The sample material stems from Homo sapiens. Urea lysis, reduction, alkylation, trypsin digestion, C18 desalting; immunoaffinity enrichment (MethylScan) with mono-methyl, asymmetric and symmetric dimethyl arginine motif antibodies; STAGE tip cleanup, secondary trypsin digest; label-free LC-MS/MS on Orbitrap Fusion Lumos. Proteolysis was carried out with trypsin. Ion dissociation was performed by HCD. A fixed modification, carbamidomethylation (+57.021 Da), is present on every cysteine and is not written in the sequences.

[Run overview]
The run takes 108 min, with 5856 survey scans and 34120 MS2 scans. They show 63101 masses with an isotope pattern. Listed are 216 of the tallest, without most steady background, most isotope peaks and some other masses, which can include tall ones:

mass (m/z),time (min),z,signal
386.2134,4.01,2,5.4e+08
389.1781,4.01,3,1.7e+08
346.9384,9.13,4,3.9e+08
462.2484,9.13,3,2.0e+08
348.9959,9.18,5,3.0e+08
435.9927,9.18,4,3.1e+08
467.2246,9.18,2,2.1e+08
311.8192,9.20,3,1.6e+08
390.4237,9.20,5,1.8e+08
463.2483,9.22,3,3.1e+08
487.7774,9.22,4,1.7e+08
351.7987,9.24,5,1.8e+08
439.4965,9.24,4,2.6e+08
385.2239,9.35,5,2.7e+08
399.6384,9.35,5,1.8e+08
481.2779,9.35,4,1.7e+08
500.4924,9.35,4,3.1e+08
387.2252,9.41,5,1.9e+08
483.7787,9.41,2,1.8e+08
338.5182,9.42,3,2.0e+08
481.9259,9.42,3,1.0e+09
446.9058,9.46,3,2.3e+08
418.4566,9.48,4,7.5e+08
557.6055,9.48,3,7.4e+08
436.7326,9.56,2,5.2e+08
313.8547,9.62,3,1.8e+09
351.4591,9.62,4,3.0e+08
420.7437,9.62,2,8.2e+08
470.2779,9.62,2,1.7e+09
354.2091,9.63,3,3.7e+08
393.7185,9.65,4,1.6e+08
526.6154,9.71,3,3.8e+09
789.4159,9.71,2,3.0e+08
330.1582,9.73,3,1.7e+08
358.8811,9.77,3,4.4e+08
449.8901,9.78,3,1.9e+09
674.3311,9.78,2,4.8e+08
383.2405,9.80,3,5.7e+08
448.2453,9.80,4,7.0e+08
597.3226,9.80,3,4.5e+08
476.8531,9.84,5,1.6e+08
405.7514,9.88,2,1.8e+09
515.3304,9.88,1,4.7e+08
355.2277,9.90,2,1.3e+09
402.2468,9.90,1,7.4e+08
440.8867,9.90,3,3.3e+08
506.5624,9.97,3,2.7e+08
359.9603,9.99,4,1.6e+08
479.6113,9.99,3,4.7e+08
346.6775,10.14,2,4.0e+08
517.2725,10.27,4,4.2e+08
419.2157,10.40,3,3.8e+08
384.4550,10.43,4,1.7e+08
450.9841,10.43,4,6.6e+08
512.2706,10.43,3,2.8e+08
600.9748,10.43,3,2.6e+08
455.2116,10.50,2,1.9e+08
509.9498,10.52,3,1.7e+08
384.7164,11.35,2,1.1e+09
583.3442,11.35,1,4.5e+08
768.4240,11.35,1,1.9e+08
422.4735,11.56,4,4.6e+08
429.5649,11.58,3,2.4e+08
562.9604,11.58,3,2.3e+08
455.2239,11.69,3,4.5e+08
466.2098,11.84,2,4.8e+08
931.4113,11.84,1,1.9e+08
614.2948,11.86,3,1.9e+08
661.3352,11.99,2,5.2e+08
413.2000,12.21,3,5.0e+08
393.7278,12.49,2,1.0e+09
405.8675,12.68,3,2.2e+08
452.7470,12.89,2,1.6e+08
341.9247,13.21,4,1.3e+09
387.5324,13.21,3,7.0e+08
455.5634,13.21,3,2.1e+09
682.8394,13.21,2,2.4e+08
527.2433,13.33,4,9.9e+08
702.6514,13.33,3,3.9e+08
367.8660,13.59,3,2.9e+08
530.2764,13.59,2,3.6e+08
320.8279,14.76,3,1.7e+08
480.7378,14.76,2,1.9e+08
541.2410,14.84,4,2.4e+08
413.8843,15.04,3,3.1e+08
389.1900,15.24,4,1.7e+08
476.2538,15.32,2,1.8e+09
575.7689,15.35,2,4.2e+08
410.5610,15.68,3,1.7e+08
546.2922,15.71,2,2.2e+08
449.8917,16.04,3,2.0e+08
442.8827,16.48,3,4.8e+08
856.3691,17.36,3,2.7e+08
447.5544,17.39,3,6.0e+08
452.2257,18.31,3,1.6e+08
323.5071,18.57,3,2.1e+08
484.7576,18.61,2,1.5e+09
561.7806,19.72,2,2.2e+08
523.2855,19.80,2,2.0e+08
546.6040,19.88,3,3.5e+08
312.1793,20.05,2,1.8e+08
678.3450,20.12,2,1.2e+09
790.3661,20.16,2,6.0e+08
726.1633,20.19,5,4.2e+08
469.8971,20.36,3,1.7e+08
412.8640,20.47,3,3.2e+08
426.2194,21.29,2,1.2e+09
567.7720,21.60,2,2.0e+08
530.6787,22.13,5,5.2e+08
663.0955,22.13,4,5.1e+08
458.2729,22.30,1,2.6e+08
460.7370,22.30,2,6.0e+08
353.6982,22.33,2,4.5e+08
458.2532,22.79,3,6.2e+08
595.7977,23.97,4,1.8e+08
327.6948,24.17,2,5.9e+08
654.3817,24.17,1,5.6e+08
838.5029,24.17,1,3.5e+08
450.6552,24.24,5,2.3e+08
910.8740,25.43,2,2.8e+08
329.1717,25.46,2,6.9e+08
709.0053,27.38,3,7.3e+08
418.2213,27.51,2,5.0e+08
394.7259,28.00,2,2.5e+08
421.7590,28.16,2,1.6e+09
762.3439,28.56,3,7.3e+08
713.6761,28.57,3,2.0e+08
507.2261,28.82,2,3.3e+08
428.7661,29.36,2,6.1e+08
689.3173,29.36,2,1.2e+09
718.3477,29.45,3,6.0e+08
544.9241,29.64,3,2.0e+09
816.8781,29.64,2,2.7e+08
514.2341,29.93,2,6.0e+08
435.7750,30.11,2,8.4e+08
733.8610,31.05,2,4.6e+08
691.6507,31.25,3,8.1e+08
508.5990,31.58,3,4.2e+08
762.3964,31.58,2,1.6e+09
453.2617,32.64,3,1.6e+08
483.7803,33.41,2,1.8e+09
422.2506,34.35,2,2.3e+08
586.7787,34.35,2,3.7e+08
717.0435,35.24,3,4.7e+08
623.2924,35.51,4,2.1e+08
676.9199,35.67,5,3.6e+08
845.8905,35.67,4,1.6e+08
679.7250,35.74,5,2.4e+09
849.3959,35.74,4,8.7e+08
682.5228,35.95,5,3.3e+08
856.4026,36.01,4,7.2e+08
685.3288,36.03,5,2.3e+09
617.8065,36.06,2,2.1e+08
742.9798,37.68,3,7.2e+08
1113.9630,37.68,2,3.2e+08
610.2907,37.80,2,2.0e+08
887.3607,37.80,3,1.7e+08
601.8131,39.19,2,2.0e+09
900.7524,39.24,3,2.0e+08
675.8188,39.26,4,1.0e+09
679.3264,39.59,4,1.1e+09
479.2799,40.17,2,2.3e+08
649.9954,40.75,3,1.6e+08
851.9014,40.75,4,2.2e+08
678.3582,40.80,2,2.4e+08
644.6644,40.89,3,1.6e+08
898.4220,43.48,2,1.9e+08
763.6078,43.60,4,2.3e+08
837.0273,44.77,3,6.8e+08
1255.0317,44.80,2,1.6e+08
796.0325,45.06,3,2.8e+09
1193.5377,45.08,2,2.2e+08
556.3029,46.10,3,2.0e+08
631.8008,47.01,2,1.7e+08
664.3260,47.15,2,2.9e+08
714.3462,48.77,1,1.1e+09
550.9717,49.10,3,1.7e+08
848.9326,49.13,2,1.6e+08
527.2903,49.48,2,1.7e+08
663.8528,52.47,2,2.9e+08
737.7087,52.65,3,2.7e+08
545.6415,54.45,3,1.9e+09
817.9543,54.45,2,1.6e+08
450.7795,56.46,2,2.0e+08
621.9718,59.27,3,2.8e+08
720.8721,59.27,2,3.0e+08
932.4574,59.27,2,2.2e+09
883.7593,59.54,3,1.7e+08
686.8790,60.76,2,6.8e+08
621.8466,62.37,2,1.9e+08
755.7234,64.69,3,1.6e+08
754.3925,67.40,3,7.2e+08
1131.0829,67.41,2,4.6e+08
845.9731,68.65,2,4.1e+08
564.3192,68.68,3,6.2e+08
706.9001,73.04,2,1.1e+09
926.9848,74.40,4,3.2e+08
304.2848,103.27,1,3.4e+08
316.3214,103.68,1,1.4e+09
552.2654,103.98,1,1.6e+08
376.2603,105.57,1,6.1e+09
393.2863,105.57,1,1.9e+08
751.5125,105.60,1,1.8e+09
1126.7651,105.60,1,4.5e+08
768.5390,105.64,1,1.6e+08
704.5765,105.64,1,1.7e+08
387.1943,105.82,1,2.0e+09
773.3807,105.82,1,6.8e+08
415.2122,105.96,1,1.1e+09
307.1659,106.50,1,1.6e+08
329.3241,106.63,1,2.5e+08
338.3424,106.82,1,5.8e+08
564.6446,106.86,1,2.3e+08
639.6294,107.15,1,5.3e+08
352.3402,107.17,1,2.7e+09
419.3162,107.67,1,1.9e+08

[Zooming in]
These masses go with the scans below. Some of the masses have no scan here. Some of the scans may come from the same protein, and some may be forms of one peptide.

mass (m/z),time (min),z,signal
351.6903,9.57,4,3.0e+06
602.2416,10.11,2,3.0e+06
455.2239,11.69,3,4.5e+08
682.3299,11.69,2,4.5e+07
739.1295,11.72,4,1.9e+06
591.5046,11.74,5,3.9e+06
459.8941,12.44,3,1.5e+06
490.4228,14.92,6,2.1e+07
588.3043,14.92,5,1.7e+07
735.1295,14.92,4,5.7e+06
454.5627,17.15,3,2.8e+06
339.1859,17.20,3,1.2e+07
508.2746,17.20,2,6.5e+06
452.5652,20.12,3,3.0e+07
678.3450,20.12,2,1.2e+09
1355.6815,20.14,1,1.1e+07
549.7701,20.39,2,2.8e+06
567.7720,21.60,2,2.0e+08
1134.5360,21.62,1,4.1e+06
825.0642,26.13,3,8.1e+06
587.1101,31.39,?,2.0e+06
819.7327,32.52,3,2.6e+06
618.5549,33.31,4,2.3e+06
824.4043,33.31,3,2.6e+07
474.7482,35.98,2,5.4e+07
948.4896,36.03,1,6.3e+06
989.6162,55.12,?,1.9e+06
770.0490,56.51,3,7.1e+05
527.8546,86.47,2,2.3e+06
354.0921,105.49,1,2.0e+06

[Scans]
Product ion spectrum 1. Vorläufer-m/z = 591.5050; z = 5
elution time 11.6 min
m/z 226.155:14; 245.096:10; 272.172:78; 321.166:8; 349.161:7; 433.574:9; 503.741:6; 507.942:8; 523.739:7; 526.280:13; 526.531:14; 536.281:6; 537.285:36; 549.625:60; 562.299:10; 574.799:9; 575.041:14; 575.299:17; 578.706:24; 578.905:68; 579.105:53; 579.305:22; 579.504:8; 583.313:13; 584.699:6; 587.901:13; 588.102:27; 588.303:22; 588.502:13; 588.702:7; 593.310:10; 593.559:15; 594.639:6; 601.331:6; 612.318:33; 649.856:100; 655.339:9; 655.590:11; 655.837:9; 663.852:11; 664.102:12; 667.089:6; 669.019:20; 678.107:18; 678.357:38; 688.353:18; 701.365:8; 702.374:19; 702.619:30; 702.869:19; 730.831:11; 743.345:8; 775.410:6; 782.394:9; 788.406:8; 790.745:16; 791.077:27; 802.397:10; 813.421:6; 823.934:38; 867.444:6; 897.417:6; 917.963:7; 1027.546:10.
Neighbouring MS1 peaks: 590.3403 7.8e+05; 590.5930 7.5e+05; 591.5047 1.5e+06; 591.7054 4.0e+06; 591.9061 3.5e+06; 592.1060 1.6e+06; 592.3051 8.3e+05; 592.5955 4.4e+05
Assignment: M[Oxidation]PGGPKPGGGPGLSTPGGHPKPPHR[Methyl]GGGEPR, probability 0.85 or another sequence or form, probability 0.15
Annotation: 272.17: y2 | 537.29: y10++ | 601.33: y11++ | 649.86: y12++ | 433.57: y12+++ | 775.41: y15++ | 823.93: y16++ | 549.63: y16+++ | 583.31: y17+++ | 612.32: y18+++ | 669.02: y20+++ | 701.37: y21+++ | 790.75: y25+++ | 245.10: b2 | 503.74: b12++ | 788.41: b10-CH4SO | 578.71: prec-CH4SO^5 | 587.90: prec-H2O^5 | 588.10: prec-NH3^5 | 226.16: int(PK) | 349.16: int(PGGH) | 578.91: prec-CH4SO^5 M+1 | 579.11: prec-CH4SO^5 M+2 | 579.31: prec-CH4SO^5 M+3 | 588.30: prec-NH3^5 M+1 | 588.50: prec-NH3^5 M+2 | 588.70: prec-NH3^5 M+3 | 791.08: y25+++ M+1

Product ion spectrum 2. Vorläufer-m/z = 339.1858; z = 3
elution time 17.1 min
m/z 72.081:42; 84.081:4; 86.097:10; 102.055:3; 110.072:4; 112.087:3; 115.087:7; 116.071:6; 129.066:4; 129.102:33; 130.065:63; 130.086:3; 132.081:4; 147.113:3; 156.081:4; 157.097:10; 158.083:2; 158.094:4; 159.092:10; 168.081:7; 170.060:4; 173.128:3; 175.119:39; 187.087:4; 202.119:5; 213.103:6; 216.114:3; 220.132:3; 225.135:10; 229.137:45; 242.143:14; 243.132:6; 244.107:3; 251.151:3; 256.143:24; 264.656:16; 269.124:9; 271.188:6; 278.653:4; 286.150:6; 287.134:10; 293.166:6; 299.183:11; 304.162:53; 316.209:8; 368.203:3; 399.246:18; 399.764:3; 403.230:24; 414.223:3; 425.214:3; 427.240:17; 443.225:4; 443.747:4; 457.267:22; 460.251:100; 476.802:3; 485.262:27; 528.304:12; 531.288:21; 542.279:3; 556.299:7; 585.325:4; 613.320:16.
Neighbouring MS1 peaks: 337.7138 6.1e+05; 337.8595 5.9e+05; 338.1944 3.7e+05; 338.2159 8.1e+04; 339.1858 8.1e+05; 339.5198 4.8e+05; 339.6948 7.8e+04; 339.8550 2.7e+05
Assignment: AR[Methyl]GWAGVER, probability 0.99
Annotation: 175.12: y1 | 304.16: y2 | 403.23: y3 | 202.12: y3++ | 460.25: y4 | 531.29: y5 | 299.18: b3 | 485.26: b4 | 243.13: b4++ | 556.30: b5 | 278.65: b5++ | 613.32: b6 | 158.09: y1-NH3 | 286.15: y2-H2O | 287.13: y2-NH3 | 443.23: y4-NH3 | 225.14: b2-NH3 | 271.19: a3 | 457.27: a4 | 528.30: a5 | 585.33: a6 | 129.07: int(AG) | 129.10: int(GV-CO) | 157.10: int(GV) | 216.11: int(GW-CO) | 244.11: int(GW) | 414.22: int(R[Methyl]GW) | 72.08: imm. V | 102.06: imm. E | 112.09: imm. R-NH3 | 159.09: imm. W

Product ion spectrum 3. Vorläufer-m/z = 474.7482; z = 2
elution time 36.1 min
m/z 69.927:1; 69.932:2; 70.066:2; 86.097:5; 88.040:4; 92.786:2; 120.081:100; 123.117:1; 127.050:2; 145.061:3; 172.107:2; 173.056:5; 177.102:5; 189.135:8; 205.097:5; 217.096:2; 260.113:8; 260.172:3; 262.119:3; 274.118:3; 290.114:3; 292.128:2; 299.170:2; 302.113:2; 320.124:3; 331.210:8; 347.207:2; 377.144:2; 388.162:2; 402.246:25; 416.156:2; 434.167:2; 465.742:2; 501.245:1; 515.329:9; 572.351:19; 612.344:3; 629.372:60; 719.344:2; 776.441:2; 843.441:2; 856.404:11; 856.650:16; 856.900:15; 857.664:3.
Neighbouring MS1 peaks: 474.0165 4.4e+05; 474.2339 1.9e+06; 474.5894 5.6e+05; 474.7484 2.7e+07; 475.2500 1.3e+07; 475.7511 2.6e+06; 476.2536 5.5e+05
Assignment: DGFGGLAAAR[Methyl], probability 0.99
Annotation: 189.14: y1 | 260.17: y2 | 331.21: y3 | 402.25: y4 | 515.33: y5 | 572.35: y6 | 629.37: y7 | 776.44: y8 | 173.06: b2 | 320.12: b3 | 377.14: b4 | 434.17: b5 | 172.11: y1-NH3 | 612.34: y7-NH3 | 302.11: b3-H2O | 416.16: b5-H2O | 88.04: a1 | 145.06: a2 | 292.13: a3 | 465.74: prec-H2O++ | 177.10: int(GF-CO) | 205.10: int(GF) | 262.12: int(GFG) | 299.17: int(GGLA) | 86.10: imm. L/I | 120.08: imm. F

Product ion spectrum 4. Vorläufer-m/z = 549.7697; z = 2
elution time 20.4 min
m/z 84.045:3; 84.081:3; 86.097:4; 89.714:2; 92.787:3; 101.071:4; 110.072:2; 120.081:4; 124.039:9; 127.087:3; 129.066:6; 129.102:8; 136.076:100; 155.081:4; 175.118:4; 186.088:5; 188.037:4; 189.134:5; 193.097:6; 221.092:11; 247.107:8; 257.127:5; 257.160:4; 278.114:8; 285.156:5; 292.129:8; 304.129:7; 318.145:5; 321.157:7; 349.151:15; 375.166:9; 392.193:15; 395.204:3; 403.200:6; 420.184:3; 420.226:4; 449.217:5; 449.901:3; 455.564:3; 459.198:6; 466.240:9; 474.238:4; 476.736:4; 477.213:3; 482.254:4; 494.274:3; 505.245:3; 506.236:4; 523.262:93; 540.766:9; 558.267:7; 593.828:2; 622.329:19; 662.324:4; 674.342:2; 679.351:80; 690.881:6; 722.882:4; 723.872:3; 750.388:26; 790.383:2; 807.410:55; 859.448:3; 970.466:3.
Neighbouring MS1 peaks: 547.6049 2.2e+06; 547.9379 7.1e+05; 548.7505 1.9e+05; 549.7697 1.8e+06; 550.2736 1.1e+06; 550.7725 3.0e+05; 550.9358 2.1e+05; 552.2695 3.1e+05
Assignment: AGYGAGVGGGYR[Methyl], probability 0.99
Annotation: 189.13: y1 | 466.24: y4 | 523.26: y5 | 622.33: y6 | 679.35: y7 | 750.39: y8 | 807.41: y9 | 970.47: y10 | 129.07: b2 | 292.13: b3 | 349.15: b4 | 420.18: b5 | 477.21: b6 | 392.19: y3-NH3 | 449.22: y4-NH3 | 506.24: y5-NH3 | 662.32: y7-NH3 | 790.38: y9-NH3 | 459.20: b6-H2O | 558.27: b7-H2O | 101.07: a2 | 321.16: a4 | 540.77: prec-H2O++ | 186.09: int(GAG) | 193.10: int(GY-CO) | 221.09: int(GY) | 278.11: int(GYG) | 285.16: int(GAGV) | 136.08: imm. Y

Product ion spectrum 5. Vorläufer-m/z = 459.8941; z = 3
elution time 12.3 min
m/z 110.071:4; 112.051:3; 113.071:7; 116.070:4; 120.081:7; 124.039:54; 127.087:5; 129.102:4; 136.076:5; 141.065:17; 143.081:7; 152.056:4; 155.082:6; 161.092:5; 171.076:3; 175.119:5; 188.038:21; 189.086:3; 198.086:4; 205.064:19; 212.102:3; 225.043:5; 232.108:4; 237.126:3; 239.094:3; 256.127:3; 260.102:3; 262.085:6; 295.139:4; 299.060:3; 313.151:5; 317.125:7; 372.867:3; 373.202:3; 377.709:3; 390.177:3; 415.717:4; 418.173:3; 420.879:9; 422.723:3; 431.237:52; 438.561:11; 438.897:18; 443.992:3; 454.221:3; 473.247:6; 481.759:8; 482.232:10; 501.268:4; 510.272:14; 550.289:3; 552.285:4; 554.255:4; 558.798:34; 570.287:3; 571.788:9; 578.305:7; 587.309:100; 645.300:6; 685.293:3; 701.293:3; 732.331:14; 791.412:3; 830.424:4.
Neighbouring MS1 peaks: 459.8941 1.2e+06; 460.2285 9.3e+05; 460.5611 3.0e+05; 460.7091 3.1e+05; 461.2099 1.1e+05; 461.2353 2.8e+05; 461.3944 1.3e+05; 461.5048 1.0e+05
Assignment: GM[Oxidation]GPGTPAGYGR[Dimethyl]GR, probability 0.80 or another sequence or form, probability 0.20
Annotation: 175.12: y1 | 431.24: y8++ | 481.76: y9++ | 510.27: y10++ | 558.80: y11++ | 372.87: y11+++ | 587.31: y12++ | 205.06: b2 | 262.09: b3 | 685.29: b8 | 422.72: y8-NH3++ | 473.25: y9-NH3++ | 501.27: y10-H2O++ | 550.29: y11-NH3++ | 578.31: y12-H2O++ | 141.07: b2-CH4SO | 198.09: b3-CH4SO | 295.14: b4-CH4SO | 438.56: prec-CH4SO+++ | 454.22: prec-NH3+++ | 127.09: int(GP-CO) | 155.08: int(GP) | 212.10: int(GPG) | 256.13: int(PGT) | 313.15: int(GPGT) | 136.08: imm. Y | 373.20: y11+++ M+1 | 438.90: prec-CH4SO+++ M+1

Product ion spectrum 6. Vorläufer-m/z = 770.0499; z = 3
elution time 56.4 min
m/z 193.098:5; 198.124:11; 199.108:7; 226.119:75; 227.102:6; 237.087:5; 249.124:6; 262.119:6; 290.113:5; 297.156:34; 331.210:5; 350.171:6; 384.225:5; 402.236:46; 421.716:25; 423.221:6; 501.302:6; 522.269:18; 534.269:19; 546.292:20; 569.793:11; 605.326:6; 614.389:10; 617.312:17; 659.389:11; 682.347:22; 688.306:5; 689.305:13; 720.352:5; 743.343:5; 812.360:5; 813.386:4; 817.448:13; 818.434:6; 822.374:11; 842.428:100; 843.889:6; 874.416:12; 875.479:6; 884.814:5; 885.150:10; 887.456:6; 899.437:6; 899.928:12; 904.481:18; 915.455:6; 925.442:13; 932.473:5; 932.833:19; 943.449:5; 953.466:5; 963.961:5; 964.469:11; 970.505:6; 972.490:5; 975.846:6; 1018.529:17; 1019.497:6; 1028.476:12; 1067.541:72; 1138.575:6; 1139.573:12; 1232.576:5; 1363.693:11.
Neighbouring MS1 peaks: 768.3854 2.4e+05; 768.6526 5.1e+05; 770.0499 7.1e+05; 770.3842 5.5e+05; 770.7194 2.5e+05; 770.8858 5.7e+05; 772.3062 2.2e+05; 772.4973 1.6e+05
Assignment: no reliable match

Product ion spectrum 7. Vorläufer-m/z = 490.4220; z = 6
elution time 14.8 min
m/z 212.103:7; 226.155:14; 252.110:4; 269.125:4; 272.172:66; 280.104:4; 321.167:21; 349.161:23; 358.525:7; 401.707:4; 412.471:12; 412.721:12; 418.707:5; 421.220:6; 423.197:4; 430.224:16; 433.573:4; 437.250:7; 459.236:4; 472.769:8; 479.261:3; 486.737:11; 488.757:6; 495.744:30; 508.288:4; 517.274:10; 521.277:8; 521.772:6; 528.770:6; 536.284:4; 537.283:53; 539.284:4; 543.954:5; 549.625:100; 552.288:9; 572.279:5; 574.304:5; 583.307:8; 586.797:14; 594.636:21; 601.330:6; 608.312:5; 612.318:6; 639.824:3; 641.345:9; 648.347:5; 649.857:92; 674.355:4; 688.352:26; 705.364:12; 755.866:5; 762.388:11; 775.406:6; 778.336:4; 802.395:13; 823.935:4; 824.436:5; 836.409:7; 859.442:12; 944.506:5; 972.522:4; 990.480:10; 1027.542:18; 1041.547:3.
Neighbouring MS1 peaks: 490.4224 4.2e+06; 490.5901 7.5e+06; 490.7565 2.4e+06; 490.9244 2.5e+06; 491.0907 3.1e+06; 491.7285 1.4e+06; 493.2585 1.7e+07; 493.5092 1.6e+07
Relative to scan 1, this peptide measures about 16.00 Da lighter. Recurring here: scan 1's y11++, y12++, y12+++, y15++, y16++, y16+++, y17+++ and y18+++. Shifted by that mass, divided by the ion's charge: scan 1's b12++ to 495.74.
Assignment: MPGGPKPGGGPGLSTPGGHPKPPHR[Methyl]GGGEPR, probability 0.90
Annotation: 272.17: y2 | 572.28: y6 | 488.76: y9++ | 537.28: y10++ | 358.53: y10+++ | 601.33: y11++ | 649.86: y12++ | 433.57: y12+++ | 479.26: y13+++ | 775.41: y15++ | 517.27: y15+++ | 823.94: y16++ | 549.63: y16+++ | 583.31: y17+++ | 612.32: y18+++ | 836.41: b10 | 418.71: b10++ | 990.48: b12 | 495.74: b12++ | 552.29: b13++ | 528.77: y10-NH3++ | 641.35: y12-NH3++ | 486.74: b12-H2O++ | 586.80: b14-H2O++ | 212.10: int(PGG) | 226.16: int(PK) | 252.11: int(GGH) | 269.13: int(PGGG) | 349.16: int(PGGH) | 423.20: int(PGGGPG) | 437.25: int(PGGPK) | 824.44: y16++ M+1

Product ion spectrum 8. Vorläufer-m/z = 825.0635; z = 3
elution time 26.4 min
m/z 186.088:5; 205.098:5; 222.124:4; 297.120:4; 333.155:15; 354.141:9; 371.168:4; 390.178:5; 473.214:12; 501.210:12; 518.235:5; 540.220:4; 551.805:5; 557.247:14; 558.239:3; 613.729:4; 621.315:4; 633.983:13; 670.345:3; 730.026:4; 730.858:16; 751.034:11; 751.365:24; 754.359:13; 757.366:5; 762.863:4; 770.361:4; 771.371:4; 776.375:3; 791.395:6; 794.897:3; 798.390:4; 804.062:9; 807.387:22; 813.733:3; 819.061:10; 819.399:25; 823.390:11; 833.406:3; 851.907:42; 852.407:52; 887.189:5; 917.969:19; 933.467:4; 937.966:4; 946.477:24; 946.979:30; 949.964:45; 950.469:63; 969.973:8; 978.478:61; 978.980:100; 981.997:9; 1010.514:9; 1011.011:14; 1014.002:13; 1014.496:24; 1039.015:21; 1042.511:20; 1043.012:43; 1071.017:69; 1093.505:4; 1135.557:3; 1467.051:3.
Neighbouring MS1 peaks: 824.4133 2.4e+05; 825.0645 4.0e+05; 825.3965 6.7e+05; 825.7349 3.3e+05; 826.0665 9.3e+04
Assignment: FGQGGAGPVGGQGPRGM[Oxidation]GPGTPAGYGR[Methyl], probability 0.85 or another sequence or form, probability 0.15
Annotation: 946.48: y10 | 1093.51: y11 | 730.86: y15++ | 794.90: y16++ | 823.39: y17++ | 851.91: y18++ | 949.96: y20++ | 978.48: y21++ | 1014.00: y22++ | 1042.51: y23++ | 1071.02: y24++ | 205.10: b2 | 333.16: b3 | 390.18: b4 | 518.24: b6 | 771.37: b9 | 791.40: y17-CH4SO++ | 917.97: y20-CH4SO++ | 969.97: y21-NH3++ | 982.00: y22-CH4SO++ | 1010.51: y23-CH4SO++ | 1039.02: y24-CH4SO++ | 501.21: b6-NH3 | 557.25: b7-H2O | 558.24: b7-NH3 | 754.36: b9-NH3 | 819.06: prec-H2O+++ | 819.40: prec-NH3+++ | 186.09: int(GQ) | 852.41: y18++ M+1 | 950.47: y20++ M+1 | 978.98: y21++ M+1 | 1011.01: y23-CH4SO++ M+1 | 1014.50: y22++ M+1 | 1043.01: y23++ M+1

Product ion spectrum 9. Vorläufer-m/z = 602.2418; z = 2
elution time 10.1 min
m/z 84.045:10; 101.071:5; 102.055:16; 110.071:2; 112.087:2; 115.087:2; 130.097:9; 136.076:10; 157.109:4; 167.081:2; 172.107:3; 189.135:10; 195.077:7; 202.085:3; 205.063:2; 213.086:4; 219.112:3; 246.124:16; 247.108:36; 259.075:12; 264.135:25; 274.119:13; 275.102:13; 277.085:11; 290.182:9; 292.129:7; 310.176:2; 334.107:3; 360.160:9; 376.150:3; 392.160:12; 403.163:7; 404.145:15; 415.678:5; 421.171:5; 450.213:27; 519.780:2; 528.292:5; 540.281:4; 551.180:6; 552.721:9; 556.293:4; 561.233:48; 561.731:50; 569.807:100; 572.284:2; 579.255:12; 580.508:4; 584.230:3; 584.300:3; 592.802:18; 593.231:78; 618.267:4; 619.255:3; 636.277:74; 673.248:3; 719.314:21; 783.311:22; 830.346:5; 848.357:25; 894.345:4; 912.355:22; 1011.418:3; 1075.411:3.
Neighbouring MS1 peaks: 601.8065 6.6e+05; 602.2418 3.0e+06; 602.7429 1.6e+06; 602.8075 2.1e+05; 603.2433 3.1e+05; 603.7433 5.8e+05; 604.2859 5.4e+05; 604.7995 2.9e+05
Assignment: QYEM[Oxidation]GECTR[Methyl], probability 0.99
Annotation: 189.14: y1 | 290.18: y2 | 450.21: y3 | 579.26: y4 | 636.28: y5 | 783.31: y6 | 392.16: y6++ | 912.36: y7 | 1075.41: y8 | 292.13: b2 | 421.17: b3 | 172.11: y1-NH3 | 618.27: y5-H2O | 619.26: y5-NH3 | 719.31: y6-CH4SO | 360.16: y6-CH4SO++ | 848.36: y7-CH4SO | 894.35: y7-H2O | 1011.42: y8-CH4SO | 274.12: b2-H2O | 275.10: b2-NH3 | 403.16: b3-H2O | 404.15: b3-NH3 | 551.18: b4-NH3 | 561.23: b5-CH4SO | 101.07: a1 | 264.14: a2 | 593.23: prec-H2O++ | 205.06: int(M[Oxidation]G) | 259.08: int(EM[Oxidation]-H2O) | 277.09: int(EM[Oxidation]) | 334.11: int(EM[Oxidation]G) | 84.05: imm. E-H2O | 102.06: imm. E | 136.08: imm. Y

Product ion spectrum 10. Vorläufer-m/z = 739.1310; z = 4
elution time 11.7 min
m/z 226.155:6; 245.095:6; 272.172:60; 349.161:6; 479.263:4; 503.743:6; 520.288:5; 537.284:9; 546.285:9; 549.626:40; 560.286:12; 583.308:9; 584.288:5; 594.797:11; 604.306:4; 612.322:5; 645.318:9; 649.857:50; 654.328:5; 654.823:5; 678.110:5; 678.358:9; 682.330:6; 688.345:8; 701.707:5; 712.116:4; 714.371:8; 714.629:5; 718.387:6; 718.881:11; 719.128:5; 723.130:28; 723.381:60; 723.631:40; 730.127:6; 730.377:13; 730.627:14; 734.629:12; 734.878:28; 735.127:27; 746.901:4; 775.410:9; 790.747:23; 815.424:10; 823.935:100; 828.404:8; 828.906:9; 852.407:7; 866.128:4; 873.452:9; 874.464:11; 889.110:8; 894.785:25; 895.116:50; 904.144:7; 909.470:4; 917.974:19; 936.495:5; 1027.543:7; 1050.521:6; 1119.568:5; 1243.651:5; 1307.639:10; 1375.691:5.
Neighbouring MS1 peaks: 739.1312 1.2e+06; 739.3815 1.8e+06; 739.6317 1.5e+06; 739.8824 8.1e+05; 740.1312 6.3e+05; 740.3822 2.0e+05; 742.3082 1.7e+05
Same neutral mass as scan 1, in a different charge state and at about the same time. Recurring here: scan 1's y10++, y12++, y15++, y16++, y16+++, y17+++, y18+++ and y25+++.
Assignment: M[Oxidation]PGGPKPGGGPGLSTPGGHPKPPHR[Methyl]GGGEPR, probability 0.85 or another sequence or form, probability 0.15
Annotation: 272.17: y2 | 537.28: y10++ | 649.86: y12++ | 718.39: y13++ | 479.26: y13+++ | 746.90: y14++ | 775.41: y15++ | 823.94: y16++ | 549.63: y16+++ | 874.46: y17++ | 583.31: y17+++ | 917.97: y18++ | 612.32: y18+++ | 790.75: y25+++ | 678.11: y29++++ | 245.10: b2 | 584.29: b6 | 852.41: b10 | 503.74: b12++ | 1119.57: b13 | 560.29: b13++ | 1307.64: b15 | 654.33: b15++ | 828.40: b19++ | 894.79: b29+++ | 815.42: y16-NH3++ | 909.47: y18-NH3++ | 520.29: b6-CH4SO | 594.80: b14-H2O++ | 1243.65: b15-CH4SO | 645.32: b15-H2O++ | 723.13: prec-CH4SO++++ | 734.63: prec-H2O++++ | 734.88: prec-NH3++++ | 226.16: int(PK) | 349.16: int(PGGH) | 678.36: y29++++ M+1 | 723.38: prec-CH4SO++++ M+1 | 723.63: prec-CH4SO++++ M+2 | 735.13: prec-NH3++++ M+1 | 828.91: b19++ M+1 | 895.12: b29+++ M+1

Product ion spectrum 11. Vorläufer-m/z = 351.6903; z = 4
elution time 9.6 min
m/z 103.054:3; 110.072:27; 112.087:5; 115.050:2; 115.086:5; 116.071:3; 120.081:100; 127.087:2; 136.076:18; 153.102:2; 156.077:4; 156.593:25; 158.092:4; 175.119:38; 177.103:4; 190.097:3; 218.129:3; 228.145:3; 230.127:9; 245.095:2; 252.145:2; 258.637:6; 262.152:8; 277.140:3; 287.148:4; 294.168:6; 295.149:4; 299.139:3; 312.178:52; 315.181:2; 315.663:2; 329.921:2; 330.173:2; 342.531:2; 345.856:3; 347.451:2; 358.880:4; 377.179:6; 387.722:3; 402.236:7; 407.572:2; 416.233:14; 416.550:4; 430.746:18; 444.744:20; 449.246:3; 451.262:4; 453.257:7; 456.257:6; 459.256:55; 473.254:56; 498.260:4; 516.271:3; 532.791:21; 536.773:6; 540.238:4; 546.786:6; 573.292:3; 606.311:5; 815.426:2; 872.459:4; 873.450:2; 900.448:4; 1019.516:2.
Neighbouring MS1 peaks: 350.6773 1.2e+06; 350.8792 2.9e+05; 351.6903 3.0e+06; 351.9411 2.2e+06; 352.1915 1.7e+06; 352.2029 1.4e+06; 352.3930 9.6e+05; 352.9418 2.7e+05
Assignment: FR[Dimethyl]SR[Dimethyl]GGGGGGFHR, probability 0.90
Annotation: 175.12: y1 | 312.18: y2 | 156.59: y2++ | 230.13: y3++ | 516.27: y4 | 258.64: y4++ | 573.29: y5 | 287.15: y5++ | 315.66: y6++ | 536.77: y11++ | 387.72: b7++ | 416.23: b8++ | 444.74: b9++ | 473.25: b10++ | 546.79: b11++ | 158.09: y1-NH3 | 294.17: y2-H2O | 295.15: y2-NH3 | 498.26: y4-H2O | 315.18: b2-NH3 | 606.31: b12-H2O++ | 115.05: int(GG) | 110.07: imm. H | 112.09: imm. R-NH3 | 120.08: imm. F

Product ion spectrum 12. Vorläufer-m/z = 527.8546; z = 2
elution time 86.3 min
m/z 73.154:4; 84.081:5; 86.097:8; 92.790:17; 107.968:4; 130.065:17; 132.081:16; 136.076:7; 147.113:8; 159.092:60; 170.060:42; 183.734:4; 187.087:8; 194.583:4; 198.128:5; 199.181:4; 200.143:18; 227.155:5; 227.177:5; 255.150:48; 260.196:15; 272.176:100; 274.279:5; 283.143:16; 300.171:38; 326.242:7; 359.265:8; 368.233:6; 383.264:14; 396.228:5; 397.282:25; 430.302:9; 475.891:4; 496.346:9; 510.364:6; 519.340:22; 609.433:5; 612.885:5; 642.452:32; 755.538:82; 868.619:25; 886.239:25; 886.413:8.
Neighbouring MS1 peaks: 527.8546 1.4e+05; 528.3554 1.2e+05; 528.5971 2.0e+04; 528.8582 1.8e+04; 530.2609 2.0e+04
Assignment: WLLLVAVLK, probability 0.99
Annotation: 147.11: y1 | 260.20: y2 | 359.27: y3 | 430.30: y4 | 642.45: y6 | 755.54: y7 | 868.62: y8 | 300.17: b2 | 272.18: a2 | 519.34: prec-NH3++ | 199.18: int(LL-CO) | 227.18: int(LL) | 326.24: int(LLV) | 383.26: int(LVAV) | 397.28: int(LLVA) | 84.08: imm. K-NH3 | 86.10: imm. L/I | 159.09: imm. W

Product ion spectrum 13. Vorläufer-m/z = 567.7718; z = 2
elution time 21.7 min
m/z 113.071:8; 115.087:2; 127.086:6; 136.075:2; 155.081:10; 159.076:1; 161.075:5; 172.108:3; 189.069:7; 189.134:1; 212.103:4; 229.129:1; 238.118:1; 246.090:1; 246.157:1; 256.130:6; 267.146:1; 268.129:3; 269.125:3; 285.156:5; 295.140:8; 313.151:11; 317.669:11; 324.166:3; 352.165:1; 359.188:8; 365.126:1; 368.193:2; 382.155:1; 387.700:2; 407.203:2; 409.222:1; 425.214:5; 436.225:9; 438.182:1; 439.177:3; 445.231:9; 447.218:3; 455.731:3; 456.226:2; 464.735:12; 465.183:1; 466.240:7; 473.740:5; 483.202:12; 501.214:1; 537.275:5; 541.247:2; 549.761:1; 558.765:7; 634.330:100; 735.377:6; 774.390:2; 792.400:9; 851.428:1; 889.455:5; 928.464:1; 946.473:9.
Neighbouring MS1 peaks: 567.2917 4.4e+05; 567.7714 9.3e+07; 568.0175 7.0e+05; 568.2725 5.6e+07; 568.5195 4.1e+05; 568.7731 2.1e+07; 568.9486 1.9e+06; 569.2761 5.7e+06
Assignment: GMGPGTPAGYGR[Methyl], probability 0.99
Annotation: 189.13: y1 | 246.16: y2 | 409.22: y3 | 466.24: y4 | 537.28: y5 | 634.33: y6 | 317.67: y6++ | 735.38: y7 | 368.19: y7++ | 792.40: y8 | 889.46: y9 | 445.23: y9++ | 946.47: y10 | 473.74: y10++ | 189.07: b2 | 246.09: b3 | 501.21: b6 | 172.11: y1-NH3 | 229.13: y2-NH3 | 359.19: y7-H2O++ | 774.39: y8-H2O | 387.70: y8-H2O++ | 436.23: y9-H2O++ | 928.46: y10-H2O | 464.74: y10-H2O++ | 382.16: b5-H2O | 483.20: b6-H2O | 161.08: a2 | 558.77: prec-H2O++ | 127.09: int(GP-CO) | 155.08: int(GP) | 159.08: int(GT) | 212.10: int(GPG) | 238.12: int(PGT-H2O) | 256.13: int(PGT) | 313.15: int(GPGT) | 136.08: imm. Y

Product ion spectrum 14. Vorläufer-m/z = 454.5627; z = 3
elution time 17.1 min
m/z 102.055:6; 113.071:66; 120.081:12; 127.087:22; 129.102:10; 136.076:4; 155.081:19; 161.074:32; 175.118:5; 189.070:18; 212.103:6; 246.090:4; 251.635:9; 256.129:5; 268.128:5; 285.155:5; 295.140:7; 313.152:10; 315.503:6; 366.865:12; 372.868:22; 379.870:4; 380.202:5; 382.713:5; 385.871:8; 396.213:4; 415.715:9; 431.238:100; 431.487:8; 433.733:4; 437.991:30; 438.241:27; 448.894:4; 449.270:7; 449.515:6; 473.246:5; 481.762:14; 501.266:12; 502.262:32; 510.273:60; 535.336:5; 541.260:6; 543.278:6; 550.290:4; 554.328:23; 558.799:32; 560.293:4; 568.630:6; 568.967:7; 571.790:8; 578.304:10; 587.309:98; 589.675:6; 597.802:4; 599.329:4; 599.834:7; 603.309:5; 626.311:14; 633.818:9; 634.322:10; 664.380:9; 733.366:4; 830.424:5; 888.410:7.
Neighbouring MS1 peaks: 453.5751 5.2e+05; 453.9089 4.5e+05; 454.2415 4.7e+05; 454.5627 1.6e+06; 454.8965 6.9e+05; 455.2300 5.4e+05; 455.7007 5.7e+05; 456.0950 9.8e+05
Relative to scan 13, the neutral mass is about 227.14 Da heavier. The peaks in common include scan 13's b2 and b3. Shifted by that mass, divided by the ion's charge: scan 13's y6++ to 431.24 (y8++ here), y7++ to 481.76 (y9++ here), y9++ to 558.80 (y11++ here), y10++ to 587.31 (y12++ here).
Assignment: GMGPGTPAGYGR[Dimethyl]GR, probability 0.80 or another sequence or form, probability 0.20
Annotation: 175.12: y1 | 382.71: y7++ | 431.24: y8++ | 481.76: y9++ | 510.27: y10++ | 558.80: y11++ | 372.87: y11+++ | 587.31: y12++ | 189.07: b2 | 246.09: b3 | 473.25: y9-NH3++ | 501.27: y10-H2O++ | 550.29: y11-NH3++ | 578.30: y12-H2O++ | 161.07: a2 | 127.09: int(GP-CO) | 155.08: int(GP) | 212.10: int(GPG) | 256.13: int(PGT) | 313.15: int(GPGT) | 136.08: imm. Y

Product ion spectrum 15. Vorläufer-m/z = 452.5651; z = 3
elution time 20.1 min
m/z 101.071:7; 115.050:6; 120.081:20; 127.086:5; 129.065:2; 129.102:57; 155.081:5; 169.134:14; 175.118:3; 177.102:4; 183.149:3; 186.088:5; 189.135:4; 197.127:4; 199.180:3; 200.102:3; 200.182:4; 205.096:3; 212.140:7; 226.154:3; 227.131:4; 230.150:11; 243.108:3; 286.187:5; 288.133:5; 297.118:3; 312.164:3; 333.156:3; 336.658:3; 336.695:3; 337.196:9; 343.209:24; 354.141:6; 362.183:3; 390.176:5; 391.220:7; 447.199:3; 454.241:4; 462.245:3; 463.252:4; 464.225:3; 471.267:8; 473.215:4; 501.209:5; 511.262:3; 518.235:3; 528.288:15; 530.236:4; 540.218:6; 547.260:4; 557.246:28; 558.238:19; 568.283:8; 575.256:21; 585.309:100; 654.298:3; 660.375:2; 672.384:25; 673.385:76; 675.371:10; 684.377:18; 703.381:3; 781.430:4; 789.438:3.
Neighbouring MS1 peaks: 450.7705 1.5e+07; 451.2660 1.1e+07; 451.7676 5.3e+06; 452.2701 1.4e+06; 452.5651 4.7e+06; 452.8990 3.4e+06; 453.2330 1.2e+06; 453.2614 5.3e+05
Relative to scan 8, the neutral mass is about 1117.50 Da lighter. Recurring here: that scan's b2, b3, b4 and b6. Moved by the same mass, divided by the ion's charge: that scan's y20++ to 391.22 (y8++ here).
Assignment: FGQGGAGPVGGQGPR[Methyl], probability 0.99
Annotation: 189.14: y1 | 286.19: y2 | 343.21: y3 | 471.27: y4 | 528.29: y5 | 585.31: y6 | 684.38: y7 | 781.43: y8 | 391.22: y8++ | 205.10: b2 | 333.16: b3 | 390.18: b4 | 447.20: b5 | 518.24: b6 | 575.26: b7 | 454.24: y4-NH3 | 511.26: y5-NH3 | 568.28: y6-NH3 | 501.21: b6-NH3 | 557.25: b7-H2O | 654.30: b8-H2O | 177.10: a2 | 362.18: a4 | 547.26: a7 | 115.05: int(GG) | 127.09: int(GP-CO) | 129.07: int(GA) | 155.08: int(GP) | 169.13: int(PV-CO) | 186.09: int(GQ) | 197.13: int(PV) | 243.11: int(GQG) | 101.07: imm. Q | 120.08: imm. F

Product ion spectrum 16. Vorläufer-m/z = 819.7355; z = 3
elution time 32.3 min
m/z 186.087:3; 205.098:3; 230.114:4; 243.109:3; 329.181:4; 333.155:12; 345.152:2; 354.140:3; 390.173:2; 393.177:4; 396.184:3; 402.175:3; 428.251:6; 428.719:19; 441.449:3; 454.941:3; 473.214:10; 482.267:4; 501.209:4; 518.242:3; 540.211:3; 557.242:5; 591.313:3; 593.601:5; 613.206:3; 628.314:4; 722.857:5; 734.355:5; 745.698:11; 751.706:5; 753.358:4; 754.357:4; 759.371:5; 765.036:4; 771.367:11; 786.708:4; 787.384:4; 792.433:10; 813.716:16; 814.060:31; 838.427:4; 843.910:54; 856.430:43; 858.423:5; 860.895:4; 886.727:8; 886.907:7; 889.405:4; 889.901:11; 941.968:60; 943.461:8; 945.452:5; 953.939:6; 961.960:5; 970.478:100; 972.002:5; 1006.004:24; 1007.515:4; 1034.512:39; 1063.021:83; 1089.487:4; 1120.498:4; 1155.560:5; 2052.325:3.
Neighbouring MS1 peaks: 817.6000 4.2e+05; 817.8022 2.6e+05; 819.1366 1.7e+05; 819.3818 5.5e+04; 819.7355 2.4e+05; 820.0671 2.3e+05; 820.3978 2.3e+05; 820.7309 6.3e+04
Against scan 8, this peptide measures about 15.98 Da lighter. The peaks in common include scan 8's b2, b3, b4, b6 and b9. Moved by the same mass, divided by the ion's charge: that scan's y15++ to 722.86, y18++ to 843.91, y20++ to 941.97, y21++ to 970.48, y22++ to 1006.00.
Assignment: FGQGGAGPVGGQGPR[Methyl]GMGPGTPAGYGR, probability 0.85 or another sequence or form, probability 0.15
Annotation: 722.86: y15++ | 843.91: y18++ | 941.97: y20++ | 970.48: y21++ | 1006.00: y22++ | 1034.51: y23++ | 1063.02: y24++ | 751.71: y25+++ | 1155.56: y26++ | 205.10: b2 | 333.16: b3 | 390.17: b4 | 518.24: b6 | 771.37: b9 | 858.42: y9-NH3 | 961.96: y21-NH3++ | 501.21: b6-NH3 | 557.24: b7-H2O | 753.36: b9-H2O | 754.36: b9-NH3 | 813.72: prec-H2O+++ | 814.06: prec-NH3+++ | 186.09: int(GQ) | 243.11: int(GQG)

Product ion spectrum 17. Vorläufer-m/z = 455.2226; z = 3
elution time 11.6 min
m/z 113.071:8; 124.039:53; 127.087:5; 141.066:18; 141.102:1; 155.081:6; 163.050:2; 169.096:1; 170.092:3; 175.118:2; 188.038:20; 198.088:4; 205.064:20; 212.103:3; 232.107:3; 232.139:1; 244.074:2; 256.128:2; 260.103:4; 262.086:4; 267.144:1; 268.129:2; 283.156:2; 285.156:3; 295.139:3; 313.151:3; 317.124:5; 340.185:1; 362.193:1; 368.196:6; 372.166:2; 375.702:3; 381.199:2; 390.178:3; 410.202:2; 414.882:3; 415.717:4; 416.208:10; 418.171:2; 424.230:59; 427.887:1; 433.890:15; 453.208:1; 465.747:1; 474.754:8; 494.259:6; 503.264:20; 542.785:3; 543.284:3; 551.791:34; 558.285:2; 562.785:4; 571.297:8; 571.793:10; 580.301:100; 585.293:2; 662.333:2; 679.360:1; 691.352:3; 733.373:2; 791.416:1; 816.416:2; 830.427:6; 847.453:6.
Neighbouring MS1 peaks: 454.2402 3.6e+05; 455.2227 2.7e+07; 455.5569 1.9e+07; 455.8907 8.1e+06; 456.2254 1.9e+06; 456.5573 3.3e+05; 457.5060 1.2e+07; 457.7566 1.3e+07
Assignment: GM[Oxidation]GPGTPAGYGR[Methyl]GR, probability 0.99
Annotation: 175.12: y1 | 232.14: y2 | 679.36: y6 | 340.19: y6++ | 375.70: y7++ | 847.45: y8 | 424.23: y8++ | 474.75: y9++ | 503.26: y10++ | 551.79: y11++ | 368.20: y11+++ | 580.30: y12++ | 205.06: b2 | 262.09: b3 | 662.33: y6-NH3 | 733.37: y7-NH3 | 830.43: y8-NH3 | 415.72: y8-NH3++ | 465.75: y9-H2O++ | 494.26: y10-H2O++ | 542.79: y11-H2O++ | 571.30: y12-H2O++ | 571.79: y12-NH3++ | 141.07: b2-CH4SO | 198.09: b3-CH4SO | 244.07: b3-H2O | 295.14: b4-CH4SO | 453.21: b6-CH4SO | 433.89: prec-CH4SO+++ | 127.09: int(GP-CO) | 141.10: int(PA-CO) | 155.08: int(GP) | 169.10: int(PA) | 212.10: int(GPG) | 256.13: int(PGT) | 313.15: int(GPGT) | 543.28: y11-H2O++ M+1

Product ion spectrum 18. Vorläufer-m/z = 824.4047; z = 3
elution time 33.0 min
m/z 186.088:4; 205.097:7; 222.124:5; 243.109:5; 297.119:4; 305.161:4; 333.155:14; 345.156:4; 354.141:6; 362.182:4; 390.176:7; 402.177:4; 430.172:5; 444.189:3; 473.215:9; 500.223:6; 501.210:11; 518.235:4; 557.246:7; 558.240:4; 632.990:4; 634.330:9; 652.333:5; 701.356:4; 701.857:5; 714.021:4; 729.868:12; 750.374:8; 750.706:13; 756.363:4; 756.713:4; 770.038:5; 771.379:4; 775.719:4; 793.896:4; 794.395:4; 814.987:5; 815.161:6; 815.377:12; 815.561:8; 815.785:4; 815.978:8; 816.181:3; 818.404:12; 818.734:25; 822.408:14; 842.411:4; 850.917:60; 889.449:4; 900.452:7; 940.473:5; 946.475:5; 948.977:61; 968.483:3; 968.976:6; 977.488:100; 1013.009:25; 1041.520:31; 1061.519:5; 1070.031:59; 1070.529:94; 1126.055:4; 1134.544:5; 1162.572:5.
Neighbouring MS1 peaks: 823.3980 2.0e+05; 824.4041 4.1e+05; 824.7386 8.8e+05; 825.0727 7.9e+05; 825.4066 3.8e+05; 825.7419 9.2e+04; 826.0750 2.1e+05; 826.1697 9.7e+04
Relative to scan 16, the neutral mass is about 14.01 Da heavier. Shared peaks include scan 16's b2, b3, b4, b6 and b9. Moved by the same mass, divided by the ion's charge: that scan's y15++ to 729.87, y18++ to 850.92, y20++ to 948.98, y21++ to 977.49, y22++ to 1013.01.
Assignment: FGQGGAGPVGGQGPR[Methyl]GMGPGTPAGYGR[Methyl], probability 0.85 or another sequence or form, probability 0.15
Annotation: 634.33: y6 | 889.45: y9 | 946.48: y10 | 1134.54: y12 | 701.36: y14++ | 729.87: y15++ | 793.90: y16++ | 822.41: y17++ | 850.92: y18++ | 900.45: y19++ | 948.98: y20++ | 977.49: y21++ | 1013.01: y22++ | 1041.52: y23++ | 1070.03: y24++ | 1162.57: y26++ | 205.10: b2 | 333.16: b3 | 390.18: b4 | 518.24: b6 | 771.38: b9 | 842.41: y18-NH3++ | 940.47: y20-NH3++ | 968.48: y21-H2O++ | 968.98: y21-NH3++ | 1061.52: y24-NH3++ | 430.17: b5-NH3 | 500.22: b6-H2O | 501.21: b6-NH3 | 557.25: b7-H2O | 305.16: a3 | 362.18: a4 | 818.40: prec-H2O+++ | 818.73: prec-NH3+++ | 186.09: int(GQ) | 243.11: int(GQG) | 701.86: y14++ M+1 | 794.40: y16++ M+1 | 1070.53: y24++ M+1

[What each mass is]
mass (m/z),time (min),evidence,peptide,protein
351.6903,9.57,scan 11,FR[Dimethyl]SR[Dimethyl]GGGGGGFHR,SFPQ
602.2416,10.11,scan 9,QYEM[Oxidation]GECTR[Methyl],U2AF1 (or a close relative)
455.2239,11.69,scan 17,GM[Oxidation]GPGTPAGYGR[Methyl]GR,SFPQ
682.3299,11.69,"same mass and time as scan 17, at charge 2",GM[Oxidation]GPGTPAGYGR[Methyl]GR,SFPQ
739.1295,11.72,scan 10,M[Oxidation]PGGPKPGGGPGLSTPGGHPKPPHR[Methyl]GGGEPR,SFPQ
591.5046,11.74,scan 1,M[Oxidation]PGGPKPGGGPGLSTPGGHPKPPHR[Methyl]GGGEPR,SFPQ
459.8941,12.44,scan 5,GM[Oxidation]GPGTPAGYGR[Dimethyl]GR (uncertain),"SFPQ, if the peptide is right"
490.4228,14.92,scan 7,MPGGPKPGGGPGLSTPGGHPKPPHR[Methyl]GGGEPR,SFPQ
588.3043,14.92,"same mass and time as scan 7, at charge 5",MPGGPKPGGGPGLSTPGGHPKPPHR[Methyl]GGGEPR,SFPQ
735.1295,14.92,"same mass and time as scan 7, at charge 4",MPGGPKPGGGPGLSTPGGHPKPPHR[Methyl]GGGEPR,SFPQ
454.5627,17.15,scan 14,GMGPGTPAGYGR[Dimethyl]GR (uncertain),"SFPQ, if the peptide is right"
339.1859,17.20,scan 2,AR[Methyl]GWAGVER,C11orf68
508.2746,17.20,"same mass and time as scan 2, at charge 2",AR[Methyl]GWAGVER,C11orf68
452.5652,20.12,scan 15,FGQGGAGPVGGQGPR[Methyl],SFPQ
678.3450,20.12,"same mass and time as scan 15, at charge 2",FGQGGAGPVGGQGPR[Methyl],SFPQ
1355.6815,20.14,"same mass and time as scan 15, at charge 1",FGQGGAGPVGGQGPR[Methyl],SFPQ
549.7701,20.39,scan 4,AGYGAGVGGGYR[Methyl],DHX9
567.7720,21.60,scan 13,GMGPGTPAGYGR[Methyl],SFPQ
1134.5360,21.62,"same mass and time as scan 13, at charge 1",GMGPGTPAGYGR[Methyl],SFPQ
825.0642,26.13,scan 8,FGQGGAGPVGGQGPRGM[Oxidation]GPGTPAGYGR[Methyl],SFPQ
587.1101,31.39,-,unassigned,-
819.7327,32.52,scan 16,FGQGGAGPVGGQGPR[Methyl]GMGPGTPAGYGR,SFPQ
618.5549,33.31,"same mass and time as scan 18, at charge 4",FGQGGAGPVGGQGPR[Methyl]GMGPGTPAGYGR[Methyl],SFPQ
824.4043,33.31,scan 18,FGQGGAGPVGGQGPR[Methyl]GMGPGTPAGYGR[Methyl],SFPQ
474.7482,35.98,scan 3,DGFGGLAAAR[Methyl],FUBP3
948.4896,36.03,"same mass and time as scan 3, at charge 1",DGFGGLAAAR[Methyl],FUBP3
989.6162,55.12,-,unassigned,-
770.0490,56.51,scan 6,unassigned,-
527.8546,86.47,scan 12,WLLLVAVLK,-
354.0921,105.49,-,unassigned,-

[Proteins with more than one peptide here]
- Scans 1, 7, 8, 10, 11, 13, 15, 16, 17 and 18: 6 peptides of Splicing factor, proline- and glutamine-rich (SFPQ, P23246). These scans cover residues 6-18, 212-242 and 667-695 of its 707 residues. Scans 5 and 14 may belong here too.